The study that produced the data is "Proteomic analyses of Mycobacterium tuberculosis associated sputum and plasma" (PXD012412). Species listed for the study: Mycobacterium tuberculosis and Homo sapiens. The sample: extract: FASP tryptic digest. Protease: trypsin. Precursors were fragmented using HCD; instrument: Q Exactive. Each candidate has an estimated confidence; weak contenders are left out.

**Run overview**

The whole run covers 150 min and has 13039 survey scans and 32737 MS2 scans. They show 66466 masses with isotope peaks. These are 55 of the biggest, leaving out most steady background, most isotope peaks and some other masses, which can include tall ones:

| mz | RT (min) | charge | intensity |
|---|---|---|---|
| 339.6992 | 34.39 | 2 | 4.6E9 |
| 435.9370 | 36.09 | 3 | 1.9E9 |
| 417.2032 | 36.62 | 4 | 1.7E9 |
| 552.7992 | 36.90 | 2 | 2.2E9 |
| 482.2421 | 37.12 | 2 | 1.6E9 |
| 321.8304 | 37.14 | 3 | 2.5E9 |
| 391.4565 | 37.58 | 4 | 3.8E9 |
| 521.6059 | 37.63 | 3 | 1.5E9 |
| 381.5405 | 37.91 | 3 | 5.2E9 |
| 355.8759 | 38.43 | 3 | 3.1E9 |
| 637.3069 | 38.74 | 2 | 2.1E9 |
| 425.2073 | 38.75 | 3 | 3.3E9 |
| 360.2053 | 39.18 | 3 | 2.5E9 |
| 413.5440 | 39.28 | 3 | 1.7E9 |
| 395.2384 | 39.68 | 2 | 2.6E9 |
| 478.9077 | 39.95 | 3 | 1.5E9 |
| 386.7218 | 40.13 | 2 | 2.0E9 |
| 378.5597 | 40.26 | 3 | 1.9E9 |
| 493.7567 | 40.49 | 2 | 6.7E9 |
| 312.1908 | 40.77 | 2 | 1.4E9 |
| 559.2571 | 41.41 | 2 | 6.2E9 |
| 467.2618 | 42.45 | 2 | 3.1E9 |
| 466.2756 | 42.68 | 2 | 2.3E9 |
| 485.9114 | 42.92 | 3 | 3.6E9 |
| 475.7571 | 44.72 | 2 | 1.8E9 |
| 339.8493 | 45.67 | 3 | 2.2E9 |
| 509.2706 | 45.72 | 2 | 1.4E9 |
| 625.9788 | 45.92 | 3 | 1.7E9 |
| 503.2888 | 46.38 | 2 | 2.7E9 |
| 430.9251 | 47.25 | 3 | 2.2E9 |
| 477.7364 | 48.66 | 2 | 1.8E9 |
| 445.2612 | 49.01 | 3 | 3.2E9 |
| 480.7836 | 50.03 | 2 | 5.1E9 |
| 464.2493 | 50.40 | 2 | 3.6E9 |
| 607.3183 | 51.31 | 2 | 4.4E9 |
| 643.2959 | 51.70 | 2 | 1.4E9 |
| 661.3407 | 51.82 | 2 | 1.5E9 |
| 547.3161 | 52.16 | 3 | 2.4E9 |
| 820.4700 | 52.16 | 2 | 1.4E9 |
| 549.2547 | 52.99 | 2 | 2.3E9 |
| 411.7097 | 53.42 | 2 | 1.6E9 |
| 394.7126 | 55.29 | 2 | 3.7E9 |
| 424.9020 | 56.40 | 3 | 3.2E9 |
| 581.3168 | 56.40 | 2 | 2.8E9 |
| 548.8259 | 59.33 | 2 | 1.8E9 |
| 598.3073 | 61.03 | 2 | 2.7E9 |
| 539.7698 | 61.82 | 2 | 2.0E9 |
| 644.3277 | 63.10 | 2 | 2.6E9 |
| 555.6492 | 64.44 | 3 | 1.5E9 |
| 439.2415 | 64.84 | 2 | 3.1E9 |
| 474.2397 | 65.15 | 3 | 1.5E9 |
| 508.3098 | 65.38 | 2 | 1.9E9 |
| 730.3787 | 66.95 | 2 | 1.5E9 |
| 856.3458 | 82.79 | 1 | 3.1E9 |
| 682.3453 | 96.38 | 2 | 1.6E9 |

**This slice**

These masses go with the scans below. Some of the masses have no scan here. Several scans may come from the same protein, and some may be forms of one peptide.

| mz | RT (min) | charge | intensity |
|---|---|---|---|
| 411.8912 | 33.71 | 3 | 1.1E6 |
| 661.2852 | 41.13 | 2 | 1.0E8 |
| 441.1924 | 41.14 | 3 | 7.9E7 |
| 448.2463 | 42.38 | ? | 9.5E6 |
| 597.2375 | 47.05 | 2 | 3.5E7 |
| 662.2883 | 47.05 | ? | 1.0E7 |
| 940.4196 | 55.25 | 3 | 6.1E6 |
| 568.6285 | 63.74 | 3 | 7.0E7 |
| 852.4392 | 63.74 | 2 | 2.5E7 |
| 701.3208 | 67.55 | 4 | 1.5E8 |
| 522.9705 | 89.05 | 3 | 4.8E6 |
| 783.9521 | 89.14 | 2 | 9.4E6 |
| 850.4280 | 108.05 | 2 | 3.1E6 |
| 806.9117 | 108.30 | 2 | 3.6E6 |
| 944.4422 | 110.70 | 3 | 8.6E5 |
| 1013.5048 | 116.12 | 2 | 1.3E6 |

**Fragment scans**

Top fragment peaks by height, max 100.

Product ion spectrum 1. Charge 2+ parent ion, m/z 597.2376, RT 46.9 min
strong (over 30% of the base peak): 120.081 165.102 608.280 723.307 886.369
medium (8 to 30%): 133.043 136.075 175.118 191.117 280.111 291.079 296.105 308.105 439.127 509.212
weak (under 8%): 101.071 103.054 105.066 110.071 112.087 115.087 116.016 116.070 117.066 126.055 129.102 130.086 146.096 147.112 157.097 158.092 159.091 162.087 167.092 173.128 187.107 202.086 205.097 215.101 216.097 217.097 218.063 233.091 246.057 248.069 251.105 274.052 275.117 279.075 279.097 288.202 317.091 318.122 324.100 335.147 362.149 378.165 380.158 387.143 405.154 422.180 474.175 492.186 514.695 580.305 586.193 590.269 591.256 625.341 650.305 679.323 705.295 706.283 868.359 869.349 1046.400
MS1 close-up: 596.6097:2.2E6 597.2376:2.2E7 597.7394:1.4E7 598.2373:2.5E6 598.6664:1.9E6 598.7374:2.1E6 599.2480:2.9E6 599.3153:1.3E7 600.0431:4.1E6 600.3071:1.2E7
Plausible peptides:
#1 FC[+57.0215]YDVSSC[+57.0215]R (99%)
Interpreted peaks: 112.09 -> Imm-R-NH3, 120.08 -> Imm-F, 133.04 -> Imm-C(cam), 136.08 -> Imm-Y, 158.09 -> y1-NH3, 175.12 -> y1, 187.11 -> internal VS, 215.10 -> internal DV, 248.07 -> internal SC[+57.0215], 279.10 -> internal YD, 280.11 -> a2, 296.11 -> internal C[+57.0215]Y-CO, 308.11 -> b2, 318.12 -> y2-NH3, 324.10 -> internal C[+57.0215]Y, 335.15 -> y2, 378.17 -> internal YDV, 405.15 -> y3-NH3, 422.18 -> y3, 439.13 -> internal C[+57.0215]YD, 492.19 -> y4-NH3, 509.21 -> y4, 514.70 -> y8-H2O^2, 586.19 -> b4, 590.27 -> y5-H2O, 591.26 -> y5-NH3, 608.28 -> y5, 705.30 -> y6-H2O, 706.28 -> y6-NH3, 723.31 -> y6, 868.36 -> y7-H2O, 869.35 -> y7-NH3, 886.37 -> y7, 1046.40 -> y8

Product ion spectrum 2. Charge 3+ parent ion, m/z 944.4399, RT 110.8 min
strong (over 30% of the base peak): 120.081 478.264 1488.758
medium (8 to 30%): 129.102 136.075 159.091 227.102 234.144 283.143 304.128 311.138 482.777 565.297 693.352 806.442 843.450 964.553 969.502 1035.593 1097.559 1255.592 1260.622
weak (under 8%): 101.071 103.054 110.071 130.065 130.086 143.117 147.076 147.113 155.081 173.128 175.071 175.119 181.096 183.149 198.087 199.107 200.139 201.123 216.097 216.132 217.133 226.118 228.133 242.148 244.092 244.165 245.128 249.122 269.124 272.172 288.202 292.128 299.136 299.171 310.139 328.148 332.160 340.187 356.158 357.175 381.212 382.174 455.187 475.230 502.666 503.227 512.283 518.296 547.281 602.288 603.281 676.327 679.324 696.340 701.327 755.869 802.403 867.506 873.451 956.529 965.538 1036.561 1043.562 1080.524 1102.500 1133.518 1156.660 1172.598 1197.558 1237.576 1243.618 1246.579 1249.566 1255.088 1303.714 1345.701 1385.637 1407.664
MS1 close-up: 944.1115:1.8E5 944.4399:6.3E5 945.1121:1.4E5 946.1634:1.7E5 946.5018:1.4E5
Plausible peptides:
#1 SSFPETMNKWNTFYQYLQSPFSK picked at isotope +1 (65%)
#2 SSFPETMNKWN[+0.9840]TFYQYLQSPFSK (20%)
#3 SSFPETMN[+0.9840]KWNTFYQYLQSPFSK (15%)
Interpreted peaks, taking the likeliest candidate: 101.07 -> Imm-Q, 120.08 -> Imm-F, 129.10 -> y1-H2O, 130.09 -> y1-NH3, 136.08 -> Imm-Y, 147.08 -> a2, 147.11 -> y1, 159.09 -> Imm-W, 175.07 -> b2, 198.09 -> internal NT-H2O, 199.11 -> internal PE-CO, 216.10 -> internal NT, 216.13 -> y2-H2O, 217.13 -> internal FP-CO, 227.10 -> internal PE, 234.14 -> y2, 242.15 -> internal LQ, 245.13 -> internal FP, 249.12 -> internal TF, 283.14 -> internal FY-CO, 292.13 -> internal YQ, 304.13 -> b3-H2O, 310.14 -> internal PET-H2O, 311.14 -> internal FY, 328.15 -> internal PET, 332.16 -> internal SFP, 381.21 -> y3, 475.23 -> internal TMNK, 478.26 -> y4, 547.28 -> y5-H2O, 565.30 -> y5, 676.33 -> y6-NH3, 693.35 -> y6, 701.33 -> internal PETMNK, 806.44 -> y7, 969.50 -> y8, 1080.52 -> y9-NH3, 1097.56 -> y9, 1133.52 -> b18^2, 1197.56 -> y19-H2O^2, 1246.58 -> y20-NH3^2, 1255.09 -> y20^2, 1255.59 -> y20^2 iso1, 1260.62 -> y10

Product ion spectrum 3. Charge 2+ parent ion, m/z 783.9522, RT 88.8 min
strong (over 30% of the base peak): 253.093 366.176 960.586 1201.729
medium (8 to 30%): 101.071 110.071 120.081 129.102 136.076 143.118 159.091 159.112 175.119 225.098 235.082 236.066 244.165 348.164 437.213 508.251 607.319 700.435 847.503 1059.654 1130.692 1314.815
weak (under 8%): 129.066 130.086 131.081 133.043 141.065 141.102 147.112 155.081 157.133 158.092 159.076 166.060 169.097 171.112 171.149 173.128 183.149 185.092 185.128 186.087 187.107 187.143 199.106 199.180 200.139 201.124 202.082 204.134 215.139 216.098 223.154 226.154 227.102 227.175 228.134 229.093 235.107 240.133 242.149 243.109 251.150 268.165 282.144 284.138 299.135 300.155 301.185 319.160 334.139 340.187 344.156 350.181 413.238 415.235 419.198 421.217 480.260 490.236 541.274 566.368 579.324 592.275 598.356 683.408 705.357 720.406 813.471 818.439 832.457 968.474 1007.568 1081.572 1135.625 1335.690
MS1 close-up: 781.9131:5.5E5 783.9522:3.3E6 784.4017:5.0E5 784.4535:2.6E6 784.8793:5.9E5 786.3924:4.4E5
Plausible peptides:
#1 DHLAAVLFPTTLIR (99%)
Interpreted peaks: 110.07 -> Imm-H, 120.08 -> Imm-F, 143.12 -> internal AV-CO, 157.13 -> internal LA-CO, 158.09 -> y1-NH3, 171.11 -> internal AV, 175.12 -> y1, 185.13 -> internal LA, 187.14 -> internal TL-CO, 199.11 -> internal PT, 199.18 -> internal LI-CO, 215.14 -> internal TL, 223.15 -> internal HL-CO, 225.10 -> a2, 227.18 -> internal LI, 235.08 -> b2-H2O, 242.15 -> internal AAV, 251.15 -> internal HL, 253.09 -> b2, 282.14 -> internal PTT-H2O, 300.16 -> internal PTT, 348.16 -> b3-H2O, 366.18 -> b3, 413.24 -> internal PTTL, 437.21 -> b4, 490.24 -> b5-H2O, 508.25 -> b5, 579.32 -> a6, 607.32 -> b6, 683.41 -> y6-NH3, 700.44 -> y6, 720.41 -> b7, 847.50 -> y7, 960.59 -> y8, 1059.65 -> y9, 1130.69 -> y10, 1201.73 -> y11, 1314.82 -> y12

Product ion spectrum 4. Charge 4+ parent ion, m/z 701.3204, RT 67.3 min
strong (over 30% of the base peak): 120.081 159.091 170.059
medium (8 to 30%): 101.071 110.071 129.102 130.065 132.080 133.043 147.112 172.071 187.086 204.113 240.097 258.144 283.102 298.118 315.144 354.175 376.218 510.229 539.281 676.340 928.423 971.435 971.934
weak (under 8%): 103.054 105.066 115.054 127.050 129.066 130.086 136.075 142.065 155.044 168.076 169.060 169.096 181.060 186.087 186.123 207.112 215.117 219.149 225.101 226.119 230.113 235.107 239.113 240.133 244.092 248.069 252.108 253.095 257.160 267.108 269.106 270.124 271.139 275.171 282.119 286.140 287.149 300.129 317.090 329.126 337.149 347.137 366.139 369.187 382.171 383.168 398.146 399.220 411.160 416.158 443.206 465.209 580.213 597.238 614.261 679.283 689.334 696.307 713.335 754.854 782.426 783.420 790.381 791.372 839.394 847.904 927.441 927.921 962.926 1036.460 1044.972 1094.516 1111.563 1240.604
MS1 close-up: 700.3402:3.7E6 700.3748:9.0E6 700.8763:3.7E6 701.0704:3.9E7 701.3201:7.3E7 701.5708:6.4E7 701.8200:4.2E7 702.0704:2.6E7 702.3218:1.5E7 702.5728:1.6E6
Plausible peptides:
#1 WQQGNVFSC[+57.0215]SVMHEALHNHYTQK picked at isotope +1 (90%)
Interpreted peaks: 101.07 -> Imm-Q, 110.07 -> Imm-H, 120.08 -> Imm-F, 129.10 -> y1-H2O, 130.09 -> y1-NH3, 133.04 -> Imm-C(cam), 136.08 -> Imm-Y, 147.11 -> y1, 159.09 -> Imm-W, 172.07 -> internal GN, 186.09 -> internal QG, 207.11 -> internal FS-CO, 226.12 -> y5^3, 230.11 -> internal TQ, 235.11 -> internal FS, 239.11 -> internal HE-CO, 248.07 -> internal SC[+57.0215], 252.11 -> internal HN, 257.16 -> y2-H2O, 258.14 -> y2-NH3, 267.11 -> internal HE, 269.11 -> internal MH, 271.14 -> internal GNV, 275.17 -> y2, 287.15 -> a2, 298.12 -> b2-NH3, 300.13 -> internal QGN, 315.14 -> b2, 329.13 -> internal C[+57.0215]SV-H2O, 347.14 -> internal C[+57.0215]SV, 376.22 -> y3, 398.15 -> internal MHE, 443.21 -> b3, 539.28 -> y4, 597.24 -> b5-NH3, 614.26 -> b5, 676.34 -> y5, 689.33 -> y11^2, 696.31 -> b6-NH3, 713.34 -> b6, 754.85 -> y12^2, 790.38 -> y6, 839.39 -> y14-NH3^2, 847.90 -> y14^2, 927.44 -> y7, 927.92 -> y15^2, 928.42 -> y15^2 iso1, 962.93 -> y16-NH3^2, 971.44 -> y16^2, 971.93 -> y16^2 iso1, 1036.46 -> y17-NH3^2, 1044.97 -> y17^2, 1111.56 -> y9, 1240.60 -> y10

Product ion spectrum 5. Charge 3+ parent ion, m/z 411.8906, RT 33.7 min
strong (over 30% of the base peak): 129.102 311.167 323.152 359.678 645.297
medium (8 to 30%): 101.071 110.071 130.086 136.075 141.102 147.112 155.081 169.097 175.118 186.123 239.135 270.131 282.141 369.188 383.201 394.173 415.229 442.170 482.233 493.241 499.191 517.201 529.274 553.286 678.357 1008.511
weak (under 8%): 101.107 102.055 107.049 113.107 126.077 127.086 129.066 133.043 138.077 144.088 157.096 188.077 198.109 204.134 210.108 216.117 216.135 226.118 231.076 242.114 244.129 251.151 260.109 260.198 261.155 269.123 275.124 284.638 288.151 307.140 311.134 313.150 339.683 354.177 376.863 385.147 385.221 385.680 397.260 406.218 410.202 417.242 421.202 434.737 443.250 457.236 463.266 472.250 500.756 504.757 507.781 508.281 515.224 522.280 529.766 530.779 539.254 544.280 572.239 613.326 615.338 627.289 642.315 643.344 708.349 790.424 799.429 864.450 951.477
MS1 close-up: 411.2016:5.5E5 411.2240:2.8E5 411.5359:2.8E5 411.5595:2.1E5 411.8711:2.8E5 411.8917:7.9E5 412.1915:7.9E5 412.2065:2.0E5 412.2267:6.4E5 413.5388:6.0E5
Plausible peptides:
#1 KPGSSVK[+57.0215]VSC[+57.0215]K (75%)
Interpreted peaks: 101.11 -> a1, 129.10 -> y1-H2O, 130.09 -> y1-NH3, 133.04 -> Imm-C(cam), 147.11 -> y1, 307.14 -> y2, 339.68 -> y5^2, 394.17 -> y3, 406.22 -> p-NH3^3, 457.24 -> b5, 493.24 -> y4, 504.76 -> y9^2, 544.28 -> b10^2, 553.29 -> y10^2, 678.36 -> y5, 864.45 -> y7, 951.48 -> y8, 1008.51 -> y9

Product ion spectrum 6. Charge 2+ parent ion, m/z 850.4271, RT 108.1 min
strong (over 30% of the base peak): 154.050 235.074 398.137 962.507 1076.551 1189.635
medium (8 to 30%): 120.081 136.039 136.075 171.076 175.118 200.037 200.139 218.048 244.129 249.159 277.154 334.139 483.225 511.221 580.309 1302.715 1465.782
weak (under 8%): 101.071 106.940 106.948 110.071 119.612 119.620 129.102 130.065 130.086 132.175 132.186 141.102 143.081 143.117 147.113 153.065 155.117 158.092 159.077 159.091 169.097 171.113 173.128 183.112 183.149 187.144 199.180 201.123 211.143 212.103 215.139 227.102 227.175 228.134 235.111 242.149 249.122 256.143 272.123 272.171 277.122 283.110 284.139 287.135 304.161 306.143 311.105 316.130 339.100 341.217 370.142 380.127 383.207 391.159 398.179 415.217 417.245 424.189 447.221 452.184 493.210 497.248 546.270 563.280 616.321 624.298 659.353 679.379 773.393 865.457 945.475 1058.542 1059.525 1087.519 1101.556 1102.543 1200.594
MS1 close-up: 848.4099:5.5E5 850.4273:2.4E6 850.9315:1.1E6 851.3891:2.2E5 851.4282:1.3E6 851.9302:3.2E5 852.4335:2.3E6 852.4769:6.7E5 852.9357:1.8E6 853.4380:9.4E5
Plausible peptides:
#1 SM[+15.9949]YIINPWVYLER (99%)
Interpreted peaks: 136.08 -> Imm-Y, 158.09 -> y1-NH3, 159.09 -> Imm-W, 171.08 -> b2-CH4SO, 175.12 -> y1, 199.18 -> internal II-CO, 200.14 -> internal IN-CO, 212.10 -> internal NP, 227.18 -> internal II, 228.13 -> internal IN, 235.07 -> b2, 249.16 -> internal YI-CO, 256.14 -> internal PW-CO, 277.15 -> internal YI, 283.11 -> internal M[+15.9949]Y-CO, 284.14 -> internal PW, 287.14 -> y2-NH3, 304.16 -> y2, 311.11 -> internal M[+15.9949]Y, 334.14 -> b3-CH4SO, 341.22 -> internal IIN, 370.14 -> a3, 380.13 -> b3-H2O, 383.21 -> internal PWV, 398.14 -> b3, 398.18 -> internal NPW, 417.25 -> y3, 424.19 -> internal M[+15.9949]YI, 447.22 -> b4-CH4SO, 483.23 -> a4, 493.21 -> b4-H2O, 497.25 -> internal NPWV, 511.22 -> b4, 546.27 -> internal PWVY, 563.28 -> y4-NH3, 580.31 -> y4, 659.35 -> internal PWVYL, 679.38 -> y5, 865.46 -> y6, 945.48 -> y7-NH3, 962.51 -> y7, 1058.54 -> y8-H2O, 1059.53 -> y8-NH3, 1076.55 -> y8, 1102.54 -> b9-H2O, 1189.64 -> y9, 1302.72 -> y10, 1465.78 -> y11

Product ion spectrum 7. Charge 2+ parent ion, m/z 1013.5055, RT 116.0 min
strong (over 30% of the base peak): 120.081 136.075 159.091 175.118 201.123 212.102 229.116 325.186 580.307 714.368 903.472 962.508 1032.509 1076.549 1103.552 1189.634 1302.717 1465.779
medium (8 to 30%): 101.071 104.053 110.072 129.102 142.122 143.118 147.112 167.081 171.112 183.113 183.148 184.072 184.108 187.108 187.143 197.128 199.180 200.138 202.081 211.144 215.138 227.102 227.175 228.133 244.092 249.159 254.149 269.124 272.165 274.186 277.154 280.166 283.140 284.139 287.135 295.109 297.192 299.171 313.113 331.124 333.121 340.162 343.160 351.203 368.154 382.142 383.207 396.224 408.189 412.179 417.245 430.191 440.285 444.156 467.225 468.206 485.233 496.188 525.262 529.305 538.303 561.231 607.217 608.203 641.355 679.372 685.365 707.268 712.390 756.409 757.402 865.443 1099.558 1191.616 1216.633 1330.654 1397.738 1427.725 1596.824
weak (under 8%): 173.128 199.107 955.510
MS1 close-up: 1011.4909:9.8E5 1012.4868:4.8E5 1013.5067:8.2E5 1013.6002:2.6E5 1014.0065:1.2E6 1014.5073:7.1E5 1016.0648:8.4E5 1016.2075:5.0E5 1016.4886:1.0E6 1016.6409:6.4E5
Compared with scan 6, the neutral mass is about 326.16 Da heavier. Recurring here: that scan's y3, y4, y5, y7, y8, y9, y10 and y11. Moved by the same mass: scan 6's b2 to 561.23 (b5 here).
Plausible peptides:
#1 VENSMYIINPWVYLER (99%)
Interpreted peaks: 104.05 -> Imm-M, 136.08 -> Imm-Y, 159.09 -> Imm-W, 175.12 -> y1, 201.12 -> a2, 229.12 -> b2, 287.14 -> y2-NH3, 313.11 -> internal ENS-H2O, 325.19 -> internal INP, 331.12 -> internal ENS, 333.12 -> internal NSM, 343.16 -> b3, 382.14 -> internal SMY, 383.21 -> internal PWV, 412.18 -> b4-H2O, 417.25 -> y3, 430.19 -> b4, 496.19 -> internal NSMY, 561.23 -> b5, 580.31 -> y4, 679.37 -> y5, 707.27 -> b6-NH3, 962.51 -> y7, 1076.55 -> y8, 1189.63 -> y9, 1302.72 -> y10, 1465.78 -> y11, 1596.82 -> y12

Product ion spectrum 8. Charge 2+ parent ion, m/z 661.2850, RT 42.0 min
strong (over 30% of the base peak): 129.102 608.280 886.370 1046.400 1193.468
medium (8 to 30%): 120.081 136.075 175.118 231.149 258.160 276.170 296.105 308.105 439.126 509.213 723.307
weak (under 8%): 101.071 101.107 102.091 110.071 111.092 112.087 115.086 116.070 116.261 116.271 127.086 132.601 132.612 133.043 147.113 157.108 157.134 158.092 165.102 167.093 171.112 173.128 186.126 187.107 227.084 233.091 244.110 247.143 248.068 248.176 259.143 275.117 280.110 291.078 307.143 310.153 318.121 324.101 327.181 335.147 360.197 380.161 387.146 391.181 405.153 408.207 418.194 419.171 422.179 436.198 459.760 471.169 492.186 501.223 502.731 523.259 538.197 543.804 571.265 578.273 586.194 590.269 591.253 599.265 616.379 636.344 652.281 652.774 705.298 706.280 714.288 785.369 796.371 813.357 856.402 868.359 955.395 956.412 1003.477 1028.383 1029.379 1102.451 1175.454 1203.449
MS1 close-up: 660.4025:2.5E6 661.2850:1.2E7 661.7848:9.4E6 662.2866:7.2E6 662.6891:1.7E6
Compared with scan 1, the neutral mass is about 128.09 Da heavier. The peaks in common include scan 1's y1, y2, y3, y4, y5, y6, y7 and y8. Shifted by that mass: that scan's b2 to 436.20 (b3 here), b4 to 714.29 (b5 here).
Plausible peptides:
#1 KFC[+57.0215]YDVSSC[+57.0215]R (99%)
Interpreted peaks: 101.11 -> a1, 112.09 -> Imm-R-NH3, 120.08 -> Imm-F, 133.04 -> Imm-C(cam), 136.08 -> Imm-Y, 157.11 -> y1-H2O, 158.09 -> y1-NH3, 175.12 -> y1, 187.11 -> internal VS, 248.07 -> internal SC[+57.0215], 248.18 -> a2, 258.16 -> b2-H2O, 259.14 -> b2-NH3, 276.17 -> b2, 280.11 -> internal FC[+57.0215]-CO, 296.11 -> internal C[+57.0215]Y-CO, 308.11 -> internal FC[+57.0215], 318.12 -> y2-NH3, 324.10 -> internal C[+57.0215]Y, 335.15 -> y2, 405.15 -> y3-NH3, 408.21 -> a3, 418.19 -> b3-H2O, 419.17 -> b3-NH3, 422.18 -> y3, 436.20 -> b3, 439.13 -> internal C[+57.0215]YD, 471.17 -> internal FC[+57.0215]Y, 492.19 -> y4-NH3, 509.21 -> y4, 538.20 -> internal C[+57.0215]YDV, 571.27 -> a4, 586.19 -> internal FC[+57.0215]YD, 590.27 -> y5-H2O, 591.25 -> y5-NH3, 599.27 -> b4, 608.28 -> y5, 652.28 -> p-H2O^2, 652.77 -> p-NH3^2, 705.30 -> y6-H2O, 706.28 -> y6-NH3, 714.29 -> b5, 723.31 -> y6, 813.36 -> b6, 868.36 -> y7-H2O, 886.37 -> y7, 1028.38 -> y8-H2O, 1029.38 -> y8-NH3, 1046.40 -> y8, 1175.45 -> y9-H2O, 1193.47 -> y9

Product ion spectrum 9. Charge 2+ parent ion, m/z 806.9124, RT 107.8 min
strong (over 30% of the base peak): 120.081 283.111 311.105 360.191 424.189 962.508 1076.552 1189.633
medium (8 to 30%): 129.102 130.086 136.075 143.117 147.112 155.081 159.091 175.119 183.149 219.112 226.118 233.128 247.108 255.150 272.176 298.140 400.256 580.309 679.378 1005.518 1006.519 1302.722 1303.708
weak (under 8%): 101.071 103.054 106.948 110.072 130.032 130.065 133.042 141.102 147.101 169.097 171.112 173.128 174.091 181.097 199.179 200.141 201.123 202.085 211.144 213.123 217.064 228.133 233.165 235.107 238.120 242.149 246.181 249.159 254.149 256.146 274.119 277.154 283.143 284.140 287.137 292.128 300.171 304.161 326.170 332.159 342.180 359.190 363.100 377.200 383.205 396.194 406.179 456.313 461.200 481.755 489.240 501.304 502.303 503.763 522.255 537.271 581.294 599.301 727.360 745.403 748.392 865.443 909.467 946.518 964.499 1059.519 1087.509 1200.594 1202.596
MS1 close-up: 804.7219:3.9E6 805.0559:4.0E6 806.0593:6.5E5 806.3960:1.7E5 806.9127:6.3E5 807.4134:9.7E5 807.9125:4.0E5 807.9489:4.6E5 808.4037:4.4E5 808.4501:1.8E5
Relative to scan 6, this peptide measures about 87.03 Da lighter. Recurring here: that scan's y1, y2, y4, y5, y7, y8, y9 and y10. Moved by the same mass: that scan's b3 to 311.11 (b2 here), b4 to 424.19 (b3 here).
Plausible peptides:
#1 M[+15.9949]YIINPWVYLER (99%)
Interpreted peaks: 136.08 -> Imm-Y, 159.09 -> Imm-W, 175.12 -> y1, 200.14 -> internal IN-CO, 228.13 -> internal IN, 247.11 -> b2-CH4SO, 249.16 -> internal YI-CO, 256.15 -> internal PW-CO, 277.15 -> internal YI, 283.11 -> a2, 284.14 -> internal PW, 287.14 -> y2-NH3, 304.16 -> y2, 311.11 -> b2, 360.19 -> b3-CH4SO, 383.21 -> internal PWV, 396.19 -> a3, 406.18 -> b3-H2O, 424.19 -> b3, 481.76 -> y7^2, 537.27 -> b4, 580.31 -> y4, 679.38 -> y5, 962.51 -> y7, 1059.52 -> y8-NH3, 1076.55 -> y8, 1189.63 -> y9, 1302.72 -> y10

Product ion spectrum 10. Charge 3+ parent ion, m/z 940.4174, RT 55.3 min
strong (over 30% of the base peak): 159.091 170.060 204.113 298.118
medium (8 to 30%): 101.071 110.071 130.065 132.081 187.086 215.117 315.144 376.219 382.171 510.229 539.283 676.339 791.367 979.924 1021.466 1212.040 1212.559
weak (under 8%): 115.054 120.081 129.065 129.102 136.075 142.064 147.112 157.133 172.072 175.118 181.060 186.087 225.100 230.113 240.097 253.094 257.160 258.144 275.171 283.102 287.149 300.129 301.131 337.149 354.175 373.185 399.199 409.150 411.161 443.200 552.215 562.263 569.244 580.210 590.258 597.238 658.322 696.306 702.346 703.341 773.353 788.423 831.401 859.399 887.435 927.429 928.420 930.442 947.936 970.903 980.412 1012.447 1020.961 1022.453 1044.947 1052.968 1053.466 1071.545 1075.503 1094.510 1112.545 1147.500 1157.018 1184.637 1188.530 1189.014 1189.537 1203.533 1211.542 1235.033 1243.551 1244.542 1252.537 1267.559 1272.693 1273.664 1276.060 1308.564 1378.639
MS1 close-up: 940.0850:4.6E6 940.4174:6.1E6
Plausible peptides:
#1 WQEGNVFSC[+57.0215]SVM[+15.9949]HEALHN[+0.9840]HYTQK (90%)
Interpreted peaks: 101.07 -> Imm-Q, 110.07 -> Imm-H, 120.08 -> Imm-F, 129.10 -> y1-H2O, 136.08 -> Imm-Y, 147.11 -> y1, 159.09 -> Imm-W, 172.07 -> internal GN, 225.10 -> internal HN[+0.9840]-CO, 230.11 -> internal TQ, 253.09 -> internal HN[+0.9840], 257.16 -> y2-H2O, 258.14 -> y2-NH3, 275.17 -> y2, 287.15 -> a2, 298.12 -> b2-NH3, 301.13 -> internal HY, 315.14 -> b2, 376.22 -> y3, 539.28 -> y4, 597.24 -> b5-H2O, 658.32 -> y5-H2O, 676.34 -> y5, 696.31 -> b6-H2O, 773.35 -> y6-H2O, 791.37 -> y6, 928.42 -> y7, 979.92 -> y16^2, 1021.47 -> y17-CH4SO^2, 1044.95 -> y17-NH3^2, 1053.47 -> y17^2, 1112.55 -> y9, 1188.53 -> y20^2, 1244.54 -> y21-NH3^2, 1308.56 -> y22-NH3^2, 1378.64 -> y11

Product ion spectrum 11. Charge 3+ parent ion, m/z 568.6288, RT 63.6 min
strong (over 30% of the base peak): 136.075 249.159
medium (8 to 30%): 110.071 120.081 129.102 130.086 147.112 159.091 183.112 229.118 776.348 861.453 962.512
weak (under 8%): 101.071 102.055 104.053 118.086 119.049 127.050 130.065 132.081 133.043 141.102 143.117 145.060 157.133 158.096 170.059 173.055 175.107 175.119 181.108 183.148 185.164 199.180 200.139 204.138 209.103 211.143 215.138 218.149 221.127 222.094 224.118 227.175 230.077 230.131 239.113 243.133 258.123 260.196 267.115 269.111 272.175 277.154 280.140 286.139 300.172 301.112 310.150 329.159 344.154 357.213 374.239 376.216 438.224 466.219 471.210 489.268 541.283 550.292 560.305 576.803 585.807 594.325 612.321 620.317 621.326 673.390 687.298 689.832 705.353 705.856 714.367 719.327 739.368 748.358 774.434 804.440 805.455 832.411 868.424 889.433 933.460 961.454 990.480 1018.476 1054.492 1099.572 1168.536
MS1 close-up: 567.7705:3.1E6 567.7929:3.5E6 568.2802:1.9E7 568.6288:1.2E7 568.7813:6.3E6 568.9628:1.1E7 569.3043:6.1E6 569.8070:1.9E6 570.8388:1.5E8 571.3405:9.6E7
Plausible peptides:
#1 YLWAAHTSTLADNIK (99%)
Interpreted peaks: 110.07 -> Imm-H, 129.10 -> y1-H2O, 130.09 -> y1-NH3, 136.08 -> Imm-Y, 147.11 -> y1, 159.09 -> Imm-W, 181.11 -> internal AH-CO, 209.10 -> internal AH, 215.14 -> internal TL, 230.08 -> internal DN, 230.13 -> internal WA-CO, 239.11 -> internal HT, 249.16 -> a2, 258.12 -> internal WA, 260.20 -> y2, 272.18 -> internal LW-CO, 277.15 -> b2, 280.14 -> internal AAH, 300.17 -> internal LW, 301.11 -> internal ADN, 310.15 -> internal AHT, 329.16 -> internal WAA, 357.21 -> y3-NH3, 374.24 -> y3, 466.22 -> internal WAAH, 489.27 -> y4, 541.28 -> y10-H2O^2, 550.29 -> y10^2, 560.31 -> y5, 576.80 -> y11-H2O^2, 585.81 -> y11^2, 612.32 -> y12-H2O^2, 621.33 -> y12^2, 673.39 -> y6, 705.86 -> y13-NH3^2, 714.37 -> y13^2, 774.43 -> y7, 962.51 -> y9, 1099.57 -> y10

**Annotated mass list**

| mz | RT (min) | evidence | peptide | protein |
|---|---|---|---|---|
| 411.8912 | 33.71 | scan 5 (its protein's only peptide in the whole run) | KPGSSVK[+57.0215]VSC[+57.0215]K (uncertain) | IGHV1-69D (or a close relative), if the peptide is right (rests on one peptide) |
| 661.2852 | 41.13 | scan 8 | KFC[+57.0215]YDVSSC[+57.0215]R | LEG1 |
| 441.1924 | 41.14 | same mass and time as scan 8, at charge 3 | KFC[+57.0215]YDVSSC[+57.0215]R | LEG1 |
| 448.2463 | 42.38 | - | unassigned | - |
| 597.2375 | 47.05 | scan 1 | FC[+57.0215]YDVSSC[+57.0215]R | LEG1 |
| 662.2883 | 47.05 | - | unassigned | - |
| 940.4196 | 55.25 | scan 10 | WQEGNVFSC[+57.0215]SVM[+15.9949]HEALHN[+0.9840]HYTQK | IGHG4 |
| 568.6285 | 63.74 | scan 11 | YLWAAHTSTLADNIK | LEG1 |
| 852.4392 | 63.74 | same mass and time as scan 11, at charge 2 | YLWAAHTSTLADNIK | LEG1 |
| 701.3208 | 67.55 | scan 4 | WQQGNVFSC[+57.0215]SVMHEALHNHYTQK picked at isotope +1 | Immunoglobulin gamma-1 heavy chain (P0DOX5) (or a close relative) |
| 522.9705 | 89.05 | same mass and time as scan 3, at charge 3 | DHLAAVLFPTTLIR | LEG1 |
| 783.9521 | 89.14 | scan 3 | DHLAAVLFPTTLIR | LEG1 |
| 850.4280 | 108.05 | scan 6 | SM[+15.9949]YIINPWVYLER | LEG1 |
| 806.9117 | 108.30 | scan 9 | M[+15.9949]YIINPWVYLER | LEG1 |
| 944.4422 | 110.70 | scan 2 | SSFPETMNKWNTFYQYLQSPFSK picked at isotope +1 (uncertain) | LEG1 |
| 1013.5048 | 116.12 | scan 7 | VENSMYIINPWVYLER | LEG1 |

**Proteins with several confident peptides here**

- Scans 1, 2, 3, 6, 7, 8, 9 and 11: 8 peptides of Protein LEG1 homolog (LEG1, Q6P5S2). These scans cover residues 45-60, 167-199, 206-220 and 245-258 of its 330 residues.